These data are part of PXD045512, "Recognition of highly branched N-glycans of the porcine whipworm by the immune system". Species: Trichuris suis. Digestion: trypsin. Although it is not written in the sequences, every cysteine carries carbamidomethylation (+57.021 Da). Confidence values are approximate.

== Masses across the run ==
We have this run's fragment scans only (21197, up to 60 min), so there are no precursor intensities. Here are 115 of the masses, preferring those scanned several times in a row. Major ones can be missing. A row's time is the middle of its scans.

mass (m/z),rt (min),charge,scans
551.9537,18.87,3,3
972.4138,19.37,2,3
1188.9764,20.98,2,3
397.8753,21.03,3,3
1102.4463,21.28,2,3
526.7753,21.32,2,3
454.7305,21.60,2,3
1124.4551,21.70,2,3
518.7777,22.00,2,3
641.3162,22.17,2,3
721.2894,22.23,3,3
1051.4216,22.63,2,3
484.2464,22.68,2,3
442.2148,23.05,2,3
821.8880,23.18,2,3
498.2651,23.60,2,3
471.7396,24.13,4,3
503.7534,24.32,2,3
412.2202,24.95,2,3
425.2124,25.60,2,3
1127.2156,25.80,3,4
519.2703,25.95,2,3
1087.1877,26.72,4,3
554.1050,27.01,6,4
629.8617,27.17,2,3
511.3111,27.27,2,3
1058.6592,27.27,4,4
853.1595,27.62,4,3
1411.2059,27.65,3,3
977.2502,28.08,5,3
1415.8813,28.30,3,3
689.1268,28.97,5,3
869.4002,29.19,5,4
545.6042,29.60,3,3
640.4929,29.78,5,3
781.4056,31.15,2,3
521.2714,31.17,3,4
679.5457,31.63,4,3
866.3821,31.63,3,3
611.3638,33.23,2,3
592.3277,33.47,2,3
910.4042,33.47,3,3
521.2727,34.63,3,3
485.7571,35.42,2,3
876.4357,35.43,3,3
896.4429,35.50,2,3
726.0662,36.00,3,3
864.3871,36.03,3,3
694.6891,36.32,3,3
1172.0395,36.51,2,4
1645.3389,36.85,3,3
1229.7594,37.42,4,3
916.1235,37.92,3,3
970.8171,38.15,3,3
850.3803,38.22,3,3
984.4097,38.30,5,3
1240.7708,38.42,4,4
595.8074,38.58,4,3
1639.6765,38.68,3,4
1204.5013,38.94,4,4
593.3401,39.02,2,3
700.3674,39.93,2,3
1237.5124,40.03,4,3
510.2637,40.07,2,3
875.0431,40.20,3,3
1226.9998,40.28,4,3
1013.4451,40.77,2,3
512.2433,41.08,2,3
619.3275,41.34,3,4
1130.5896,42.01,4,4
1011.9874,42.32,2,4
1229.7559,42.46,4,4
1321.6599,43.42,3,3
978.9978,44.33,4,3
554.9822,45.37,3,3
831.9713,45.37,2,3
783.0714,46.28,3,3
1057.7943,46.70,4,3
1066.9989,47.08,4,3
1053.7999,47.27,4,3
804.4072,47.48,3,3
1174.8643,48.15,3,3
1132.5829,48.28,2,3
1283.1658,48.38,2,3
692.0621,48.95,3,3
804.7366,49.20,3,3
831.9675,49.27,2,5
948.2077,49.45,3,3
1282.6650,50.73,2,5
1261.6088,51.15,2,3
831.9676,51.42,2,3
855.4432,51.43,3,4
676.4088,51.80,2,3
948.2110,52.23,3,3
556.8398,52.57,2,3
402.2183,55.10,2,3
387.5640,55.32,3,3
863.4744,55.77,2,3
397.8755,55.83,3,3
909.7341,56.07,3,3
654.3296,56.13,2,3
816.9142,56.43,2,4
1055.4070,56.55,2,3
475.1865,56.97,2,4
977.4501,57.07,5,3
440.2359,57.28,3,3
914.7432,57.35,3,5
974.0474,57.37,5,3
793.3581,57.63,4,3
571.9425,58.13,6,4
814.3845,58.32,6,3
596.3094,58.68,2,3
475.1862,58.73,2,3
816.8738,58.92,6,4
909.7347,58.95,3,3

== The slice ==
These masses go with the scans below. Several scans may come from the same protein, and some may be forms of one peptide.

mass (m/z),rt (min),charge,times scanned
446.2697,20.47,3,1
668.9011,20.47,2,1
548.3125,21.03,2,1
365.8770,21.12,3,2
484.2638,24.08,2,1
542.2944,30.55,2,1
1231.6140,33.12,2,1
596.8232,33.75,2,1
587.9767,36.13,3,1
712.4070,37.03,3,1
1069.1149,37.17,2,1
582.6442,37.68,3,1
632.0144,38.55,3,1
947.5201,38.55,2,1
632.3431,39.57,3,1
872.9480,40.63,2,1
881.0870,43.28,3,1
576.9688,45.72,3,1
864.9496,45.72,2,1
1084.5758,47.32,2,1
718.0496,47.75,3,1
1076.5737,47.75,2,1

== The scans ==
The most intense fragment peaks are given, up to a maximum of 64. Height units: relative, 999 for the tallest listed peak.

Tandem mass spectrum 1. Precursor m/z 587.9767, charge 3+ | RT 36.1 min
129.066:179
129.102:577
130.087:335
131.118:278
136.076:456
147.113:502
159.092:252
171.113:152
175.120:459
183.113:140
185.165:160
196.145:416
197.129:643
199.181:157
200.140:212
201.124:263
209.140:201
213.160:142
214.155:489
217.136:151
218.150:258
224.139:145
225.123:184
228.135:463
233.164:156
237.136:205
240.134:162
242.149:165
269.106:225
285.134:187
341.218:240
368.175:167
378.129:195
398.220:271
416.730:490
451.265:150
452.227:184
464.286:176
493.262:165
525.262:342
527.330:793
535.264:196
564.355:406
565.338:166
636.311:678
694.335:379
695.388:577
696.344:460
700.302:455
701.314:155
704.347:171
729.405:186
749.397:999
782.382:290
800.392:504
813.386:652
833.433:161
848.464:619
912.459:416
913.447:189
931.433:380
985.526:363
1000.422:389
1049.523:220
Candidate peptides:
* QLLNLMHVITM[+15.9949]YNR (prob. 99%)
Protein: Alpha-1,4 glucan phosphorylase (M514_10296, A0A085NIT5)
Ion assignments:
749.40: y6-CH4SO
636.31: y5-CH4SO
813.39: y6
848.46: y7-CH4SO
695.39: b6-H2O
416.73: b7-H2O^2
214.16: a2
175.12: y1
136.08: immonium Y
700.30: y5
912.46: y7
564.36: b5-H2O
985.53: y8-CH4SO
525.26: y8^2
341.22: internal LLN
1049.52: y8
535.26: y4-CH4SO
452.23: y3
225.12: b2-NH3
704.35: y11^2
368.18: internal MHV
565.34: b5-NH3
242.15: b2
493.26: y8-CH4SO^2
833.43: b7-NH3
451.27: b4-H2O
224.14: b2-H2O

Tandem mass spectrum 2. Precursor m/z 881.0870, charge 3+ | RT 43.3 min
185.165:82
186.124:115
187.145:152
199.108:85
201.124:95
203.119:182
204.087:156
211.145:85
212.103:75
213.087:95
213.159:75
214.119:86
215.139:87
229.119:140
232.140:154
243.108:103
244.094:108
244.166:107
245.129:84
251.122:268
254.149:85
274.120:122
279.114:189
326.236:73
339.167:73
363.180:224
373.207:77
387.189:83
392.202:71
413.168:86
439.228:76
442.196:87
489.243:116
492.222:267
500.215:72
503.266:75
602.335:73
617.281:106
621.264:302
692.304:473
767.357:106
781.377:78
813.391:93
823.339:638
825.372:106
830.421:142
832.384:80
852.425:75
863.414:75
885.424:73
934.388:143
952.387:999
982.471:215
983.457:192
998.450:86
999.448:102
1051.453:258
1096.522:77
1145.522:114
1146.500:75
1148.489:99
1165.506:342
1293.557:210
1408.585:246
Candidate peptides:
* FMLNGALTIGTLDGANVEMAEEMGR as its M+1 isotope (prob. 85%)
* FMLN[+0.9840]GALTIGTLDGANVEMAEEMGR (prob. 10%)
Deamidation and a 13C precursor both add about 1 Da.
Protein: Alpha-1,4 glucan phosphorylase (M514_10296, A0A085NIT5)
Ion assignments (top candidate):
952.39: y8
823.34: y7
692.30: y6
1165.51: y10
621.26: y5
251.12: a2
492.22: y4
1051.45: y9
1408.59: y13
363.18: y3
1293.56: y12
279.11: b2
232.14: y2
187.15: internal LT-CO
934.39: y8-H2O
830.42: b8-H2O
229.12: internal LD
186.12: internal NV-CO
244.09: internal DGA
617.28: b6-NH3
243.11: internal NGA
1148.49: y10-NH3
201.12: internal LD-CO
215.14: internal LT
214.12: internal NV
245.13: internal ML
387.19: internal GTLD
373.21: internal TIGT
392.20: b3

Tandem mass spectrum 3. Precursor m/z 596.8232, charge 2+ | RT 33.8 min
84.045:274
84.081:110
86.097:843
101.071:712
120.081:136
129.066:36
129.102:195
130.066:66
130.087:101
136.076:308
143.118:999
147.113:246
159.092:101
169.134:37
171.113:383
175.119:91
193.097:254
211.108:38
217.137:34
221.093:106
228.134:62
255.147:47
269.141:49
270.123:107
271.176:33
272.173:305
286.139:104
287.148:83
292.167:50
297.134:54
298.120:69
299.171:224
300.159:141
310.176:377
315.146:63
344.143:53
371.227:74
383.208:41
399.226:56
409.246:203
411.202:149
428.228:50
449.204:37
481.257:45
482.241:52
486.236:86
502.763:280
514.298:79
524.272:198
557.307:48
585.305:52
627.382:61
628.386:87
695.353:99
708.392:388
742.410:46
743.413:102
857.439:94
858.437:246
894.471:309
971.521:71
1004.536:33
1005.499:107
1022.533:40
Candidate peptides:
* AVQWLADVYK (prob. 99%)
Protein: Alpha-1,4 glucan phosphorylase (M514_10296, A0A085NIT5)
Ion assignments:
143.12: a2
86.10: immonium L/I
101.07: immonium Q
708.39: y6
171.11: b2
310.18: y2
894.47: y7
136.08: immonium Y
502.76: y8-H2O^2
84.05: immonium Q-NH3
147.11: y1
299.17: b3
409.25: y3
524.27: y4
129.10: y1-H2O
84.08: immonium K-NH3
1005.50: y8-NH3
286.14: internal ADV
159.09: immonium W
130.09: y1-NH3
486.24: internal WLAD
287.15: internal QW-CO
315.15: internal QW
228.13: internal VQ
399.23: internal LADV
428.23: internal QWL
292.17: y2-H2O
1022.53: y8
449.20: internal ADVY
271.18: a3

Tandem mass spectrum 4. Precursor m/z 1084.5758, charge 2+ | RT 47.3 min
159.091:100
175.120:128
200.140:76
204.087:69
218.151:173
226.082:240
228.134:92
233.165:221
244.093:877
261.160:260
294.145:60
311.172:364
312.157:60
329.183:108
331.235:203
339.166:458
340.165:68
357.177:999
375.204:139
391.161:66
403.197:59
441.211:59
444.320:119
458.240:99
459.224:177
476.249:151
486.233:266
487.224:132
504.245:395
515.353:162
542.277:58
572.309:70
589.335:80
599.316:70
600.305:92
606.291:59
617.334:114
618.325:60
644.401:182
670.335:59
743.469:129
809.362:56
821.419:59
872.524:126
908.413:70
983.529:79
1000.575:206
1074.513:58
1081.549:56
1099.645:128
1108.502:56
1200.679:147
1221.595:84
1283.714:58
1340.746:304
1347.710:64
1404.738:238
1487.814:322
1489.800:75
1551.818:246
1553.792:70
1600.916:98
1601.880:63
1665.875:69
Candidate peptides:
* ENIFIFGM[+15.9949]TVQEVEALLAK (prob. 90%)
Protein: Alpha-1,4 glucan phosphorylase (M514_10296, A0A085NIT5)
Ion assignments:
357.18: b3
244.09: b2
339.17: b3-H2O
504.25: b4
1487.81: y14-CH4SO
1340.75: y13-CH4SO
486.23: b4-H2O
261.16: internal IF
1551.82: y14
226.08: b2-H2O
1404.74: y13
233.17: internal IF-CO
1000.58: y9
331.24: y3
644.40: y6
218.15: y2
515.35: y5
476.25: a4
1200.68: y11
375.20: internal NIF
487.22: b4-NH3
743.47: y7
1099.65: y10
872.52: y8
444.32: y4
617.33: b5
329.18: a3
600.31: b5-NH3
228.13: internal NI
589.34: a5
983.53: y9-NH3
200.14: y2-H2O
599.32: b5-H2O
1347.71: y12
821.42: b7

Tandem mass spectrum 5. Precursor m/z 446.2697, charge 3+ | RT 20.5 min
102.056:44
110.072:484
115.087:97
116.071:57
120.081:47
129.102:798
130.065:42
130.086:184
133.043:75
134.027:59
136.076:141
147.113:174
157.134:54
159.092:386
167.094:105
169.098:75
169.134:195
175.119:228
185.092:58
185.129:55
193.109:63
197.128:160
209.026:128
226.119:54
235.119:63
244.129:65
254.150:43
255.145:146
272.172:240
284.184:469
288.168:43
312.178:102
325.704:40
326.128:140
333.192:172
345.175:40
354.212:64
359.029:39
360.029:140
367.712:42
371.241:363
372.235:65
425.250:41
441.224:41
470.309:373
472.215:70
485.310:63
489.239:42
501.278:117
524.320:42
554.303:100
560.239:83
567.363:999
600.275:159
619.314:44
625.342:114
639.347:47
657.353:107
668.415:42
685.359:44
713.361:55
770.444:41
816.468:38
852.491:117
Candidate peptides:
* IKKDPSTPVVPR (prob. 98%)
Protein: Alpha-1,4 glucan phosphorylase (M514_10296, A0A085NIT5)
Ion assignments:
567.36: y5
284.18: y5^2
470.31: y4
371.24: y3
272.17: y2
175.12: y1
255.15: y2-NH3
852.49: y8
354.21: y3-NH3
485.31: b4
524.32: b10-H2O^2
668.42: y6
770.44: b7
425.25: b8-H2O^2
325.70: y6-H2O^2

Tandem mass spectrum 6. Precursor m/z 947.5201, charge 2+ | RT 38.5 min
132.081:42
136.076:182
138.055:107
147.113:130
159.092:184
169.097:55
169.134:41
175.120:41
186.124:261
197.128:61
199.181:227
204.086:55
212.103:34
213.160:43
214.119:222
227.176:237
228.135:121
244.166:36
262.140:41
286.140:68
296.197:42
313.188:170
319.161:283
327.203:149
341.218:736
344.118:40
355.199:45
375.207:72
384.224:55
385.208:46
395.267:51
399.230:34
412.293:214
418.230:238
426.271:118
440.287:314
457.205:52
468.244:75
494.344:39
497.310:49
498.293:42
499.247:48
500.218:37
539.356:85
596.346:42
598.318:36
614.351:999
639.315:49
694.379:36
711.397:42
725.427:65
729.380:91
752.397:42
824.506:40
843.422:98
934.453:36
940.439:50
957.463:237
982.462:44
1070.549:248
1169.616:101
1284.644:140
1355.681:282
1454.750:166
Candidate peptides:
* LINVVADVINNDPVVGDK (prob. 99%)
Protein: Alpha-1,4 glucan phosphorylase (M514_10296, A0A085NIT5)
Ion assignments:
614.35: y6
341.22: b3
440.29: b4
319.16: y3
1355.68: y13
186.12: internal NV-CO
1070.55: y10
418.23: y4
957.46: y9
227.18: b2
199.18: a2
214.12: internal NV
412.29: a4
313.19: internal NVV
1454.75: y14
327.20: internal INV
1284.64: y12
147.11: y1
228.14: internal IN
426.27: internal INVV
1169.62: y11
843.42: y8
729.38: y7
539.36: b5
468.24: internal PVVGD
286.14: internal VAD
725.43: b7
197.13: internal PV
384.22: internal NVVA
457.21: internal INND
940.44: y9-NH3
385.21: internal VVAD
213.16: internal VI
596.35: y6-H2O
296.20: internal PVV
169.13: internal PV-CO
262.14: y2
344.12: internal NND

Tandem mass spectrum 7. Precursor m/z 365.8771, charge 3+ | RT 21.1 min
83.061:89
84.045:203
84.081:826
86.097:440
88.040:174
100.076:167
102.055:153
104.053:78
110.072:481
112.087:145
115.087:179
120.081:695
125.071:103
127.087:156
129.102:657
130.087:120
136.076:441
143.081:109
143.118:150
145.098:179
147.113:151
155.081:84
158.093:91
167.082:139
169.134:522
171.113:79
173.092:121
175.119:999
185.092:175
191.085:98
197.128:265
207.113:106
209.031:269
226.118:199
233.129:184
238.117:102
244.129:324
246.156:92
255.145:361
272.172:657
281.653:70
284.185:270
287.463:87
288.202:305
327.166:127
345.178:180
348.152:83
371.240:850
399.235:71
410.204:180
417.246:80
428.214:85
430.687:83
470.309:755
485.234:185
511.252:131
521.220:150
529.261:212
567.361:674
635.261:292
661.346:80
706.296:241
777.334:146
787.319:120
Relative to scan 5, this peptide measures about 241.18 Da lighter. Recurring here: scan 5's y1, y2, y3, y4, y5 and y5^2. Shifted by that mass: that scan's b4 to 244.13 (b2 here), b7 to 529.26 (b5 here).
Candidate peptides:
* KDPSTPVVPR (prob. 99%)
Protein: Alpha-1,4 glucan phosphorylase (M514_10296, A0A085NIT5)
Ion assignments:
175.12: y1
371.24: y3
84.08: immonium K-NH3
470.31: y4
567.36: y5
272.17: y2
255.15: y2-NH3
244.13: b2
284.19: y5^2
529.26: b5
226.12: b2-H2O
410.20: b4-H2O
88.04: immonium D
112.09: immonium R-NH3
511.25: b5-H2O
158.09: y1-NH3
428.21: b4

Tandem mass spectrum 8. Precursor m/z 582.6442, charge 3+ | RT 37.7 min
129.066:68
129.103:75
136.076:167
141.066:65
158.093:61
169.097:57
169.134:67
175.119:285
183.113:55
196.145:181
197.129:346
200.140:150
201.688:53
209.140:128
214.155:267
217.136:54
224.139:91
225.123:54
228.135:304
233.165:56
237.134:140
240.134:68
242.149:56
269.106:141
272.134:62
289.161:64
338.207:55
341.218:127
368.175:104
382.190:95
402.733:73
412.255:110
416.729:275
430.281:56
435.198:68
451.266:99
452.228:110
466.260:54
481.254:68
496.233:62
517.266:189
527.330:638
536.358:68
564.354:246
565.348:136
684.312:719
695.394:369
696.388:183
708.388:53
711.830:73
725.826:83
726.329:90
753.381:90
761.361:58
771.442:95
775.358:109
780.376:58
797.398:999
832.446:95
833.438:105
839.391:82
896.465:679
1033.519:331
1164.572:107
Relative to scan 1, this peptide measures about 16.00 Da lighter. The peaks in common include scan 1's b2, y1 and y3. Shifted by that mass, divided by the ion's charge: scan 1's y5 to 684.31, y6 to 797.40, y7 to 896.47, y8 to 1033.52, y8^2 to 517.27.
Candidate peptides:
* QLLNLMHVITMYNR (prob. 99%)
Protein: Alpha-1,4 glucan phosphorylase (M514_10296, A0A085NIT5)
Ion assignments:
797.40: y6
684.31: y5
896.47: y7
695.39: b6-H2O
1033.52: y8
228.14: internal LN
175.12: y1
416.73: b7-H2O^2
214.16: a2
564.35: b5-H2O
517.27: y8^2
136.08: immonium Y
200.14: internal LN-CO
269.11: internal MH
237.13: internal HV
209.14: internal HV-CO
341.22: internal LLN
452.23: y3
1164.57: y9
833.44: b7-NH3
368.18: internal MHV
451.27: b4-H2O
832.45: b7-H2O
382.19: internal LMH
224.14: b2-H2O
435.20: y3-NH3
289.16: y2
272.13: y2-NH3
496.23: internal NLMH
158.09: y1-NH3
780.38: y6-NH3
242.15: b2
338.21: b3-NH3
225.12: b2-NH3
466.26: b8-H2O^2

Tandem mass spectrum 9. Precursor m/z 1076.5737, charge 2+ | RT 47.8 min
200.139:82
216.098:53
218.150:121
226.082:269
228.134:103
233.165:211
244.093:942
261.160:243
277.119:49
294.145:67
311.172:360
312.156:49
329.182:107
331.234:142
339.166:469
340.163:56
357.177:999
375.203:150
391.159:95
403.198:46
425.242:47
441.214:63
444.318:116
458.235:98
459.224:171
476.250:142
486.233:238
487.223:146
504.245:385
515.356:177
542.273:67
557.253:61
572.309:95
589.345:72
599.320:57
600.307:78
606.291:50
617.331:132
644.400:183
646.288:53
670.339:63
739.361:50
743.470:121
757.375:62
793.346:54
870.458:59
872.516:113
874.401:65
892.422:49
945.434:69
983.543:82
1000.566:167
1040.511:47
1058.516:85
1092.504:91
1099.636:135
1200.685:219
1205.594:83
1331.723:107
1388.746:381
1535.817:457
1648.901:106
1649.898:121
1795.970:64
Against scan 4, the neutral mass is about 16.00 Da lighter. The peaks in common include that scan's y4, y5, y6, y7, y8, y9, y10 and y11. Shifted by that mass: scan 4's y12 to 1331.72, y13 to 1388.75, y14 to 1535.82.
Candidate peptides:
* ENIFIFGMTVQEVEALLAK (prob. 99%)
Protein: Alpha-1,4 glucan phosphorylase (M514_10296, A0A085NIT5)
Ion assignments:
357.18: b3
244.09: b2
339.17: b3-H2O
1535.82: y14
504.25: b4
1388.75: y13
226.08: b2-H2O
261.16: internal IF
486.23: b4-H2O
1200.69: y11
233.17: internal IF-CO
644.40: y6
515.36: y5
1000.57: y9
375.20: internal NIF
487.22: b4-NH3
476.25: a4
331.23: y3
1099.64: y10
617.33: b5
1649.90: y15 isotope
743.47: y7
218.15: y2
444.32: y4
872.52: y8
329.18: a3
1331.72: y12
1648.90: y15
228.13: internal NI
983.54: y9-NH3
200.14: y2-H2O
600.31: b5-NH3
1795.97: y16
599.32: b5-H2O
216.10: a2

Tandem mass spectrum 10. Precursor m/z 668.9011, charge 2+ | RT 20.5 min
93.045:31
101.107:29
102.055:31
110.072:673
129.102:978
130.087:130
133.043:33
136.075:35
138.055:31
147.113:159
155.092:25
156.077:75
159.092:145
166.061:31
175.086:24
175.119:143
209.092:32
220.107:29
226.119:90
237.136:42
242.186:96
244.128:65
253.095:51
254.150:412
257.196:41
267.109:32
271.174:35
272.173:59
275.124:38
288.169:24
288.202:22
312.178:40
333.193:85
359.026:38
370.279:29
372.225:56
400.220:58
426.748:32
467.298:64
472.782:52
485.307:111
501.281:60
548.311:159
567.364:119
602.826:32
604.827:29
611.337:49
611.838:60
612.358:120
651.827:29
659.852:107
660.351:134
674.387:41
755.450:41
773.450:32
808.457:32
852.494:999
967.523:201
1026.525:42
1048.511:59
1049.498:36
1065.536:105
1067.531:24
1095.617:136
Same neutral mass as scan 5, in a different charge state and at about the same time. The peaks in common include that scan's b4, y1, y2, y5 and y8.
Candidate peptides:
* IKKDPSTPVVPR (prob. 99%)
Protein: Alpha-1,4 glucan phosphorylase (M514_10296, A0A085NIT5)
Ion assignments:
852.49: y8
967.52: y9
548.31: y10^2
175.12: y1
1095.62: y10
612.36: y11^2
567.36: y5
485.31: b4
242.19: b2
467.30: b4-H2O
272.17: y2
372.23: internal KKD
755.45: y7
426.75: y8^2
370.28: b3
101.11: immonium K

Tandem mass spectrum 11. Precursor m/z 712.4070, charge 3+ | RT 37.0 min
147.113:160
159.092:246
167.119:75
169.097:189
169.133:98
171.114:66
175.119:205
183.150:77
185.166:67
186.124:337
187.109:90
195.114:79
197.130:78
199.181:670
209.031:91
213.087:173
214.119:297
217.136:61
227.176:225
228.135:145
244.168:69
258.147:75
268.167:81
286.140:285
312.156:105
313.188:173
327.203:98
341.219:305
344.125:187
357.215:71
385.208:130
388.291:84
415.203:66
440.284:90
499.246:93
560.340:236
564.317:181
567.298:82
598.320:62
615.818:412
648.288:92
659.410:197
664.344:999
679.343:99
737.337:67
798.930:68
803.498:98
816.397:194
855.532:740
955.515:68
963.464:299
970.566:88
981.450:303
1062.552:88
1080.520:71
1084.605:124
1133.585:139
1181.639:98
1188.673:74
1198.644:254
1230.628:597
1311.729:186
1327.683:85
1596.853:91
Against scan 6, the neutral mass is about 241.17 Da heavier. Recurring here: scan 6's b2, b3, b4 and y1. Moved by the same mass: scan 6's y3 to 560.34 (y5 here), y4 to 659.41 (y6 here), y6 to 855.53 (y8 here), y7 to 970.57 (y9 here), y8 to 1084.61 (y10 here).
Candidate peptides:
* LINVVADVINNDPVVGDKLK (prob. 99%)
Protein: Alpha-1,4 glucan phosphorylase (M514_10296, A0A085NIT5)
Ion assignments:
855.53: y8
199.18: a2
341.22: b3
286.14: internal VAD
1198.64: y11
560.34: y5
227.18: b2
659.41: y6
1311.73: y12
313.19: internal NVV
147.11: y1
385.21: internal VVAD
1084.61: y10
312.16: internal DPV
327.20: internal INV
1596.85: y15
440.28: b4
970.57: y9
388.29: y3
357.22: internal DKL
798.93: y15^2

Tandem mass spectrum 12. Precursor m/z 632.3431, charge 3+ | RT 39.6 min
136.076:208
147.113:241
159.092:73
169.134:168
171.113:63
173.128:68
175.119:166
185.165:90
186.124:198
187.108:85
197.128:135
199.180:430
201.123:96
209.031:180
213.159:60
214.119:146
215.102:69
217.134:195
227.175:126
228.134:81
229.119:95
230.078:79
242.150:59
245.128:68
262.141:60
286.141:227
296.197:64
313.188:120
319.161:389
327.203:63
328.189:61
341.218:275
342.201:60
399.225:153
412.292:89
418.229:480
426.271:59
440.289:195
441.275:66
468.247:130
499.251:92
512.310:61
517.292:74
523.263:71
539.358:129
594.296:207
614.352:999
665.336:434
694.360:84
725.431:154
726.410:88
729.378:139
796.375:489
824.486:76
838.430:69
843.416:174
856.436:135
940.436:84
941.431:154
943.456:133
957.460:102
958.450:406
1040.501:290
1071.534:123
Compared with scan 6, this peptide measures about 0.98 Da heavier. Recurring here: that scan's b5, y1, y2, y3, y4, y6, y7 and y8. Shifted by that mass: scan 6's y9 to 958.45, y10 to 1071.53.
Candidate peptides:
* LINVVADVIN[+0.9840]NDPVVGDK (prob. 85%)
Protein: Alpha-1,4 glucan phosphorylase (M514_10296, A0A085NIT5)
Ion assignments:
614.35: y6
418.23: y4
199.18: a2
958.45: y9
319.16: y3
341.22: b3
147.11: y1
286.14: internal VAD
186.12: internal NV-CO
440.29: b4
843.42: y8
169.13: internal PV-CO
941.43: y9-NH3
399.23: internal ADVI
214.12: internal NV
729.38: y7
197.13: internal PV
468.25: internal PVVGD
539.36: b5
227.18: b2
1071.53: y10
313.19: internal NVV
201.12: internal IN[+0.9840]-CO
229.12: internal IN[+0.9840]
185.17: internal VI-CO
412.29: a4
187.11: internal DV-CO
940.44: y9-H2O
228.13: internal IN
230.08: internal N[+0.9840]N
824.49: b8
517.29: y5
215.10: internal DV
296.20: internal PVV
171.11: internal VA
327.20: internal INV
328.19: internal DVI
262.14: y2
213.16: internal VI
426.27: internal INVV

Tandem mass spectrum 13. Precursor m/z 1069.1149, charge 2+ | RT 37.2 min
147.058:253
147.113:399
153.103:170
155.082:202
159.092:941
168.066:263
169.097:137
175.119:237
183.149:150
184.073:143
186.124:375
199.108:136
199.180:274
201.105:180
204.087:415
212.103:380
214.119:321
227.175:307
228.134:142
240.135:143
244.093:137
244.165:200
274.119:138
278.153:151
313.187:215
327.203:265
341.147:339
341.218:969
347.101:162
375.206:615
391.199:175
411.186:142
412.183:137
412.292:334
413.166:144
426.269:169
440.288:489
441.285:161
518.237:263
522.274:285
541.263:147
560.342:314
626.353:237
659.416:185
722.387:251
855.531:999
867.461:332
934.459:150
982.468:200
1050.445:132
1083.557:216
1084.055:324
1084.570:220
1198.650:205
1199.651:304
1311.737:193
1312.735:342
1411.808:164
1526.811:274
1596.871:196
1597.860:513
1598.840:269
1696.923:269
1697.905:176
Candidate peptides:
* LINVVADVINNDPVVGDKLK as its M+2 isotope (prob. 90%)
Protein: Alpha-1,4 glucan phosphorylase (M514_10296, A0A085NIT5)
Ion assignments:
855.53: y8
341.22: b3
440.29: b4
147.11: y1
1312.74: y12 isotope
412.29: a4
560.34: y5
227.18: b2
1199.65: y11 isotope
199.18: a2
327.20: internal INV
313.19: internal NVV
1198.65: y11
1596.87: y15
1311.74: y12
659.42: y6

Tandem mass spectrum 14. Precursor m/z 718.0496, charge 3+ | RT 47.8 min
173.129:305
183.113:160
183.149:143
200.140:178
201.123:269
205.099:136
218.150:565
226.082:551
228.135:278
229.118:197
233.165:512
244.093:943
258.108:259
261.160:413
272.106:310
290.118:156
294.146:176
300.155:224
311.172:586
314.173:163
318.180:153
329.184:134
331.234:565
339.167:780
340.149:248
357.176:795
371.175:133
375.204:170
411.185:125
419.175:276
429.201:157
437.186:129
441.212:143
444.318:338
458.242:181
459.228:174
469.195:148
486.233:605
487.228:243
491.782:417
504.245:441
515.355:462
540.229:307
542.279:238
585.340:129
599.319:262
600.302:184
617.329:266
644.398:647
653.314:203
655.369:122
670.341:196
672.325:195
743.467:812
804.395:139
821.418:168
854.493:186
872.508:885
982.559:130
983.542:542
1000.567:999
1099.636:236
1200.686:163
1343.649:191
Same neutral mass as scan 9, at another charge and at about the same time. Shared peaks include that scan's y4, y5, y6, y7, y8, y9, y10 and y11.
Candidate peptides:
* ENIFIFGMTVQEVEALLAK (prob. 99%)
Protein: Alpha-1,4 glucan phosphorylase (M514_10296, A0A085NIT5)
Ion assignments:
1000.57: y9
244.09: b2
872.51: y8
743.47: y7
357.18: b3
339.17: b3-H2O
644.40: y6
486.23: b4-H2O
331.23: y3
218.15: y2
226.08: b2-H2O
983.54: y9-NH3
233.17: internal IF-CO
515.36: y5
504.25: b4
491.78: y9-H2O^2
261.16: internal IF
444.32: y4
272.11: internal GMT-H2O
228.14: internal NI
201.12: y2-NH3
617.33: b5
599.32: b5-H2O
258.11: internal QE
340.15: b3-NH3
1099.64: y10
300.16: internal VEA
229.12: internal EV
854.49: y8-H2O
600.30: b5-NH3
200.14: y2-H2O
375.20: internal NIF
821.42: b7
314.17: internal EAL
1200.69: y11
429.20: internal EVEA
290.12: internal GMT
318.18: internal IFG
804.40: b7-NH3
205.10: internal FG
329.18: a3
982.56: y9-H2O
437.19: internal FGMT

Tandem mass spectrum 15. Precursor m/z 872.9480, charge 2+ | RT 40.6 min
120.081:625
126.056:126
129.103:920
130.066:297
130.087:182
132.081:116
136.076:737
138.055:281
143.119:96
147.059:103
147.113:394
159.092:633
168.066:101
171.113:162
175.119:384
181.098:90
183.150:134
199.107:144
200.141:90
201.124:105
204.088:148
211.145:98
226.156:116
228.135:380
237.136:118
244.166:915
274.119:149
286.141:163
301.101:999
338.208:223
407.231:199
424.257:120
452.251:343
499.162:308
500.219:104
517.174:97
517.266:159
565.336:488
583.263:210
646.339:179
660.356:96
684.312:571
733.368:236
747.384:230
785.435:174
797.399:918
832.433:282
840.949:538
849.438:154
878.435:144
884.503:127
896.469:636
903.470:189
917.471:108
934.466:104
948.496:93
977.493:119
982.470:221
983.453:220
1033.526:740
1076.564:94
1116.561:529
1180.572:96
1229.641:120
Against scan 8, this peptide measures about 1.03 Da lighter. Recurring here: scan 8's y1, y5, y6, y7, y8 and y8^2.
Candidate peptides:
* [-17.0265]-QLLNLM[+15.9949]HVITMYNR (prob. 99%)
Protein: Alpha-1,4 glucan phosphorylase (M514_10296, A0A085NIT5)
Ion assignments:
797.40: y6
1033.53: y8
136.08: immonium Y
896.47: y7
684.31: y5
840.95: parent-CH4SO^2
1116.56: y9-CH4SO
565.34: b5
175.12: y1
452.25: b4
338.21: b3
583.26: y4
785.44: b7-CH4SO
517.27: y8^2
849.44: b7
884.50: b8-CH4SO
1229.64: y10-CH4SO
424.26: a4
1180.57: y9
948.50: b8

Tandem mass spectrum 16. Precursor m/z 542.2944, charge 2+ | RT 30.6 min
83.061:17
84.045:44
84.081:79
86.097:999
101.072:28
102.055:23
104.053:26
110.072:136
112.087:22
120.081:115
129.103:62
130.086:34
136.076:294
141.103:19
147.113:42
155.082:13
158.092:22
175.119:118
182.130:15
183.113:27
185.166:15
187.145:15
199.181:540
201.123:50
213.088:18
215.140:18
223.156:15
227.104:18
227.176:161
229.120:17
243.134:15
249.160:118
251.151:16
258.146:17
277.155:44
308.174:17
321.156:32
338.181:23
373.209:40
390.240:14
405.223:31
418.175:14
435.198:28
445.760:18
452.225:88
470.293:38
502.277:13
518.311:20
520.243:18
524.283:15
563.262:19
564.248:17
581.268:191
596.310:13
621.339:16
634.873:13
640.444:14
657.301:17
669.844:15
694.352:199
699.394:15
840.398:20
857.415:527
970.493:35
Candidate peptides:
* LIYLENYR (prob. 99%)
Protein: Alpha-1,4 glucan phosphorylase (M514_10296, A0A085NIT5)
Ion assignments:
86.10: immonium L/I
199.18: a2
857.42: y6
136.08: immonium Y
694.35: y5
581.27: y4
227.18: b2
249.16: internal IY-CO
175.12: y1
452.23: y3
277.16: internal IY
84.05: immonium E-H2O
970.49: y7
321.16: y2-NH3
435.20: y3-NH3
338.18: y2
102.06: immonium E
158.09: y1-NH3
112.09: immonium R-NH3
563.26: y4-H2O
215.14: internal LE-CO
520.24: internal YLEN
243.13: internal LE
390.24: b3

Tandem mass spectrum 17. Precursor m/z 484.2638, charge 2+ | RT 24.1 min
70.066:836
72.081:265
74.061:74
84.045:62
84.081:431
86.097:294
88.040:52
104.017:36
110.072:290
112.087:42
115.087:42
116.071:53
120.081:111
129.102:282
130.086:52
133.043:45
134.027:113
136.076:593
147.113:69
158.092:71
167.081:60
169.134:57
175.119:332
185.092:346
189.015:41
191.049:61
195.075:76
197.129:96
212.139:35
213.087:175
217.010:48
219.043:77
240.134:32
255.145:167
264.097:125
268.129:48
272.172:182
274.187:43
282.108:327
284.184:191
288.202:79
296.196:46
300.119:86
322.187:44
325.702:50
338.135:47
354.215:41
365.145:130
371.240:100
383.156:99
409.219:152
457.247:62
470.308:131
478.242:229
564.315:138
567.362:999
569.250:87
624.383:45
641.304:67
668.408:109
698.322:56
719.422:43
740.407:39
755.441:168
Compared with scan 7, this peptide measures about 128.10 Da lighter. The peaks in common include that scan's y1, y2, y3, y4, y5 and y5^2. Shifted by that mass: that scan's b4 to 300.12 (b3 here).
Candidate peptides:
* DPSTPVVPR (prob. 99%)
Protein: Alpha-1,4 glucan phosphorylase (M514_10296, A0A085NIT5)
Ion assignments:
567.36: y5
70.07: immonium P
185.09: a2
175.12: y1
282.11: b3-H2O
72.08: immonium V
284.18: y5^2
272.17: y2
213.09: b2
755.44: y7
255.15: y2-NH3
470.31: y4
668.41: y6
371.24: y3
383.16: b4-H2O
197.13: internal PV
300.12: b3
195.08: b2-H2O
74.06: immonium T
158.09: y1-NH3
169.13: internal PV-CO
88.04: a1
325.70: y6-H2O^2
296.20: internal PVV
112.09: immonium R-NH3
354.22: y3-NH3

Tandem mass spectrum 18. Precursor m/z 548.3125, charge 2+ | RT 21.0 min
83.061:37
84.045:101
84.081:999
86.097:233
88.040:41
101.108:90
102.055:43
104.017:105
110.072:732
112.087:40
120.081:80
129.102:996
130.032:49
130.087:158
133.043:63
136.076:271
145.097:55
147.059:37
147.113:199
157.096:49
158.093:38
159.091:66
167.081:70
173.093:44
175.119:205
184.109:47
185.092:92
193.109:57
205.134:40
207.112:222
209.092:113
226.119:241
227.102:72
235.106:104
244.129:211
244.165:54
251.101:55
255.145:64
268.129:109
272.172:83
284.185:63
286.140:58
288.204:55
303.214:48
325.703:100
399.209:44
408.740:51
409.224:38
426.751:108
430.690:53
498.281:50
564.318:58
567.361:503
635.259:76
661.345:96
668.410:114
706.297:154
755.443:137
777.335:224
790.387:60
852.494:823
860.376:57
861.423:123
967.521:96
Same neutral mass as scan 7, in a different charge state and at about the same time. Shared peaks include that scan's b2, y1, y2, y5 and y5^2.
Candidate peptides:
* KDPSTPVVPR (prob. 99%)
Protein: Alpha-1,4 glucan phosphorylase (M514_10296, A0A085NIT5)
Ion assignments:
84.08: immonium K-NH3
852.49: y8
567.36: y5
226.12: b2-H2O
244.13: b2
175.12: y1
755.44: y7
668.41: y6
268.13: internal PST-H2O
426.75: y8^2
325.70: y6-H2O^2
967.52: y9
101.11: a1
272.17: y2
227.10: b2-NH3
255.15: y2-NH3
284.19: y5^2
286.14: internal PST
88.04: immonium D
112.09: immonium R-NH3
158.09: y1-NH3
Likely interfering peptide: AYAEYVHSR, 2+, precursor 548.26. Ions: b2 235.11, y3 399.21, y4 498.28, y5 661.35, y6 790.39, y7 861.42

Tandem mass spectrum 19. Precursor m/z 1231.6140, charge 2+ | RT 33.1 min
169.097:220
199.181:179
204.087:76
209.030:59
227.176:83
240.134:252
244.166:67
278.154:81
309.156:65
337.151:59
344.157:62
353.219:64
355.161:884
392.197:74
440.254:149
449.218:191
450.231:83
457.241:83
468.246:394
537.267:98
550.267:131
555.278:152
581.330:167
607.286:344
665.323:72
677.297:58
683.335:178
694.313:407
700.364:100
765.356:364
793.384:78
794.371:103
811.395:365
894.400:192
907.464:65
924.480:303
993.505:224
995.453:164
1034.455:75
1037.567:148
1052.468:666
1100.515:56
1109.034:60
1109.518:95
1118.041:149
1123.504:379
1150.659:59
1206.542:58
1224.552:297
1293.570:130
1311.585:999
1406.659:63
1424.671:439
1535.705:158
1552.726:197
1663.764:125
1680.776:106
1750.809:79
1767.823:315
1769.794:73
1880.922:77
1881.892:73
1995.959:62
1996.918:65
Candidate peptides:
* IIPAADLSQQISTAGTEASGTGNMK as its M+1 isotope (prob. 99%)
Protein: Alpha-1,4 glucan phosphorylase (M514_10296, A0A085NIT5)
Ion assignments:
1311.59: y14
355.16: internal PAAD
1052.47: y11
1424.67: y15
694.31: y7
468.25: internal PAADL
1123.50: y12
765.36: y8
607.29: y6
1767.82: y18
1224.55: y13
240.13: internal PAA
169.10: internal PA
1552.73: y16
894.40: y9
449.22: y4
199.18: a2
581.33: b6
995.45: y10
1535.71: y16-NH3
555.28: internal PAADLS
1118.04: y23^2
1037.57: b10
550.27: y5
1293.57: y14-H2O
1663.76: y17-NH3
1680.78: y17
1109.52: y23-NH3^2
457.24: internal LSQQ
227.18: b2
278.15: y2
1750.81: y18-NH3
1880.92: y19
1034.46: y11-H2O
392.20: y3
353.22: internal IPAA
1406.66: y15-H2O
344.16: internal SQQ
1109.03: y23-H2O^2
1150.66: b11
1206.54: y13-H2O
677.30: y7-NH3

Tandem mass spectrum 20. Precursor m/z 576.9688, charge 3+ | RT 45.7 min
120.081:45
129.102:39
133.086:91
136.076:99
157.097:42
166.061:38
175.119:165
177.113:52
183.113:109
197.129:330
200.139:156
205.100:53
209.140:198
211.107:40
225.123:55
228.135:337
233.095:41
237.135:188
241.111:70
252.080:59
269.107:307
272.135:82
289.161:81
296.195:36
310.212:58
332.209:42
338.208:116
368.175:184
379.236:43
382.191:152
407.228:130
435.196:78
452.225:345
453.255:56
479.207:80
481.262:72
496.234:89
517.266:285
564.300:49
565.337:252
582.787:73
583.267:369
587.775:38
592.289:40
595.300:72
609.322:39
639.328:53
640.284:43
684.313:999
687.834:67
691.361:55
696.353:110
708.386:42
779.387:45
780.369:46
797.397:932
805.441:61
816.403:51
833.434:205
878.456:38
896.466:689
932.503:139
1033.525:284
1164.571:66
Relative to scan 15, the neutral mass is about 16.00 Da lighter. Recurring here: that scan's b5, y1, y4, y5, y6, y7, y8 and y8^2. Moved by the same mass: that scan's b7 to 833.43, b8 to 932.50, y9 to 1164.57.
Candidate peptides:
* [-17.0265]-QLLNLMHVITMYNR (prob. 99%)
Protein: Alpha-1,4 glucan phosphorylase (M514_10296, A0A085NIT5)
Ion assignments:
684.31: y5
797.40: y6
896.47: y7
583.27: y4
452.23: y3
228.14: internal LN
197.13: a2
269.11: internal MH
517.27: y8^2
1033.53: y8
565.34: b5
833.43: b7
209.14: internal HV-CO
237.14: internal HV
368.18: internal MHV
175.12: y1
200.14: internal LN-CO
382.19: internal LMH
932.50: b8
338.21: b3
696.35: y11^2
136.08: immonium Y
496.23: internal NLMH
272.14: y2-NH3
289.16: y2
435.20: y3-NH3
582.79: y9^2
481.26: internal LMHV
241.11: internal MH-CO
687.83: y11-NH3^2
1164.57: y9
805.44: a7
310.21: a3
225.12: b2
205.10: internal TM-CO
816.40: b7-NH3
780.37: y6-NH3
779.39: y6-H2O
233.10: internal TM
878.46: y7-H2O

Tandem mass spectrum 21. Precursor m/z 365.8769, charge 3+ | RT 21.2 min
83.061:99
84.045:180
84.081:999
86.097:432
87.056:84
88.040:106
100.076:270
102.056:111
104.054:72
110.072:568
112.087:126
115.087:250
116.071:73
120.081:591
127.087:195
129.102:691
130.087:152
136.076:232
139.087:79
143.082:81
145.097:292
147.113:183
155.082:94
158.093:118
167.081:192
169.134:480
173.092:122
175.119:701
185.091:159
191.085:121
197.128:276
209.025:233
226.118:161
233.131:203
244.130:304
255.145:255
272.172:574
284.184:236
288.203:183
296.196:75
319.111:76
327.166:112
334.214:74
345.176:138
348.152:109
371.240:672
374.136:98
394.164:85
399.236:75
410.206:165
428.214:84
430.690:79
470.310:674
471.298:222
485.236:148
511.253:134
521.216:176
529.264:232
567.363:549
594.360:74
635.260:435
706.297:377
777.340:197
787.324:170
Same precursor as scan 7 and at about the same time. Shared peaks include that scan's b4, b5, y1, y2, y3, y4, y5 and y5^2.
Candidate peptides:
* KDPSTPVVPR (prob. 99%)
Protein: Alpha-1,4 glucan phosphorylase (M514_10296, A0A085NIT5)
Ion assignments:
84.08: immonium K-NH3
175.12: y1
470.31: y4
371.24: y3
272.17: y2
567.36: y5
244.13: b2
255.15: y2-NH3
284.18: y5^2
529.26: b5
410.21: b4-H2O
226.12: b2-H2O
511.25: b5-H2O
112.09: immonium R-NH3
158.09: y1-NH3
88.04: immonium D
428.21: b4
296.20: internal PVV

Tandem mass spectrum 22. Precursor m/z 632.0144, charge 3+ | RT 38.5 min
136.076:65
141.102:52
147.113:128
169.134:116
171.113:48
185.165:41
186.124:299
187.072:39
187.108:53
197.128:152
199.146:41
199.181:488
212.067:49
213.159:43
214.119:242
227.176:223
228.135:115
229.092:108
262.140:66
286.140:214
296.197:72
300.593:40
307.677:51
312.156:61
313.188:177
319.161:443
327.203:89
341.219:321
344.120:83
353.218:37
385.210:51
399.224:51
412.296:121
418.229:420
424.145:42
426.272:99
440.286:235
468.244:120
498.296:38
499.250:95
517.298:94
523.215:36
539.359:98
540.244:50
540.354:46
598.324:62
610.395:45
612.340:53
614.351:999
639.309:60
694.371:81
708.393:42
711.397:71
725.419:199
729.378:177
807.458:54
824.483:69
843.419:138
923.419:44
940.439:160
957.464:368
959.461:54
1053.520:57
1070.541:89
The same neutral mass as scan 6, in a different charge state and at about the same time. Recurring here: that scan's y2, y3, y4, y6, y7, y8, y9 and y10.
Candidate peptides:
* LINVVADVINNDPVVGDK (prob. 99%)
Protein: Alpha-1,4 glucan phosphorylase (M514_10296, A0A085NIT5)
Ion assignments:
614.35: y6
199.18: a2
319.16: y3
418.23: y4
957.46: y9
341.22: b3
186.12: internal NV-CO
214.12: internal NV
440.29: b4
227.18: b2
286.14: internal VAD
725.42: b7
729.38: y7
313.19: internal NVV
940.44: y9-NH3
197.13: internal PV
843.42: y8
147.11: y1
468.24: internal PVVGD
169.13: internal PV-CO
228.14: internal IN
229.09: internal NN
426.27: internal INVV
539.36: b5
517.30: y5
327.20: internal INV
1070.54: y10
344.12: internal NND
296.20: internal PVV
824.48: b8
262.14: y2
312.16: internal DPV
1053.52: y10-NH3
807.46: b8-NH3
307.68: y6^2
399.22: internal ADVI
385.21: internal VVAD
171.11: internal VA
610.40: b6
213.16: internal VI
708.39: b7-NH3
185.17: internal VI-CO
199.15: internal VV
187.07: internal AD
353.22: internal PVVG

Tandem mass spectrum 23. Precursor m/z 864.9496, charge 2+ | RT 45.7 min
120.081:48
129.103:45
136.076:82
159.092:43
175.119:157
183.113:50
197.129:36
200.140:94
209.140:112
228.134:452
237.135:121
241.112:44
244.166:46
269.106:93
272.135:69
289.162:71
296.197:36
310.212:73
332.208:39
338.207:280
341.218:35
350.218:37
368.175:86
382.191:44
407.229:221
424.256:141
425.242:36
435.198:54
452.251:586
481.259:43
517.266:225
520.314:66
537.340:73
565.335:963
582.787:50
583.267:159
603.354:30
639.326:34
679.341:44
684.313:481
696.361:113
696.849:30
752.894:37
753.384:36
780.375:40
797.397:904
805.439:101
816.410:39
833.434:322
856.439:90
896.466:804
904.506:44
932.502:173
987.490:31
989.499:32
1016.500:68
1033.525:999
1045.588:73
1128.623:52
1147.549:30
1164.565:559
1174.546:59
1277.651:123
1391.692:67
Same neutral mass as scan 20, at another charge and at about the same time. The peaks in common include that scan's y4, y5, y6, y7, y8, y8^2, y9 and y9^2.
Candidate peptides:
* [-17.0265]-QLLNLMHVITMYNR (prob. 99%)
Protein: Alpha-1,4 glucan phosphorylase (M514_10296, A0A085NIT5)
Ion assignments:
1033.53: y8
565.34: b5
797.40: y6
896.47: y7
452.25: b4
1164.57: y9
684.31: y5
228.13: internal LN
833.43: b7
338.21: b3
517.27: y8^2
932.50: b8
583.27: y4
175.12: y1
424.26: a4
237.14: internal HV
209.14: internal HV-CO
805.44: a7
200.14: internal LN-CO
269.11: internal MH
856.44: parent-NH3^2
368.18: internal MHV
136.08: immonium Y
537.34: a5
310.21: a3
1045.59: b9
289.16: y2
272.14: y2-NH3
1016.50: y8-NH3
1391.69: y11
435.20: y3-NH3
1128.62: b10-H2O
582.79: y9^2
241.11: internal MH-CO
904.51: a8
382.19: internal LMH
481.26: internal LMHV
780.38: y6-NH3
816.41: b7-NH3
752.89: y12^2
350.22: internal HVI
197.13: a2
341.22: internal LLN
639.33: y10^2
1147.55: y9-NH3

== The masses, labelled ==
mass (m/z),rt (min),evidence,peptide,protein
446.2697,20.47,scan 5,IKKDPSTPVVPR,"Alpha-1,4 glucan phosphorylase (A0A085NIT5)"
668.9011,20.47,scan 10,IKKDPSTPVVPR,"Alpha-1,4 glucan phosphorylase (A0A085NIT5)"
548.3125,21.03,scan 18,KDPSTPVVPR,"Alpha-1,4 glucan phosphorylase (A0A085NIT5)"
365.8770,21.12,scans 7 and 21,KDPSTPVVPR,"Alpha-1,4 glucan phosphorylase (A0A085NIT5)"
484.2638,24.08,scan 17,DPSTPVVPR,"Alpha-1,4 glucan phosphorylase (A0A085NIT5)"
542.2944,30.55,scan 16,LIYLENYR,"Alpha-1,4 glucan phosphorylase (A0A085NIT5)"
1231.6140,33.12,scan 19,IIPAADLSQQISTAGTEASGTGNMK as its M+1 isotope,"Alpha-1,4 glucan phosphorylase (A0A085NIT5)"
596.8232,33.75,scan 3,AVQWLADVYK,"Alpha-1,4 glucan phosphorylase (A0A085NIT5)"
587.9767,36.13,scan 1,QLLNLMHVITM[+15.9949]YNR,"Alpha-1,4 glucan phosphorylase (A0A085NIT5)"
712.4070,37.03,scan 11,LINVVADVINNDPVVGDKLK,"Alpha-1,4 glucan phosphorylase (A0A085NIT5)"
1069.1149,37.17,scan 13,LINVVADVINNDPVVGDKLK as its M+2 isotope,"Alpha-1,4 glucan phosphorylase (A0A085NIT5)"
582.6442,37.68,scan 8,QLLNLMHVITMYNR,"Alpha-1,4 glucan phosphorylase (A0A085NIT5)"
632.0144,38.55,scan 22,LINVVADVINNDPVVGDK,"Alpha-1,4 glucan phosphorylase (A0A085NIT5)"
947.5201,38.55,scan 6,LINVVADVINNDPVVGDK,"Alpha-1,4 glucan phosphorylase (A0A085NIT5)"
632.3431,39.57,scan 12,LINVVADVIN[+0.9840]NDPVVGDK,"Alpha-1,4 glucan phosphorylase (A0A085NIT5)"
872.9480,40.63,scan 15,[-17.0265]-QLLNLM[+15.9949]HVITMYNR,"Alpha-1,4 glucan phosphorylase (A0A085NIT5)"
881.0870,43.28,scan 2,FMLNGALTIGTLDGANVEMAEEMGR as its M+1 isotope,"Alpha-1,4 glucan phosphorylase (A0A085NIT5)"
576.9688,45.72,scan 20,[-17.0265]-QLLNLMHVITMYNR,"Alpha-1,4 glucan phosphorylase (A0A085NIT5)"
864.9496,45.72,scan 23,[-17.0265]-QLLNLMHVITMYNR,"Alpha-1,4 glucan phosphorylase (A0A085NIT5)"
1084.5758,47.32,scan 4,ENIFIFGM[+15.9949]TVQEVEALLAK,"Alpha-1,4 glucan phosphorylase (A0A085NIT5)"
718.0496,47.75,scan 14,ENIFIFGMTVQEVEALLAK,"Alpha-1,4 glucan phosphorylase (A0A085NIT5)"
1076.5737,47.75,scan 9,ENIFIFGMTVQEVEALLAK,"Alpha-1,4 glucan phosphorylase (A0A085NIT5)"

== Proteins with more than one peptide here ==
- Scans 1, 2, 3, 4, 5, 6, 7, 8, 9, 10, 11, 12, 13, 14, 15, 16, 17, 18, 19, 20, 21, 22 and 23: 11 peptides of Alpha-1,4 glucan phosphorylase (M514_10296, A0A085NIT5). These scans cover residues 914-923, 945-970, 991-1018 and 1025-1093 of its 1818 residues.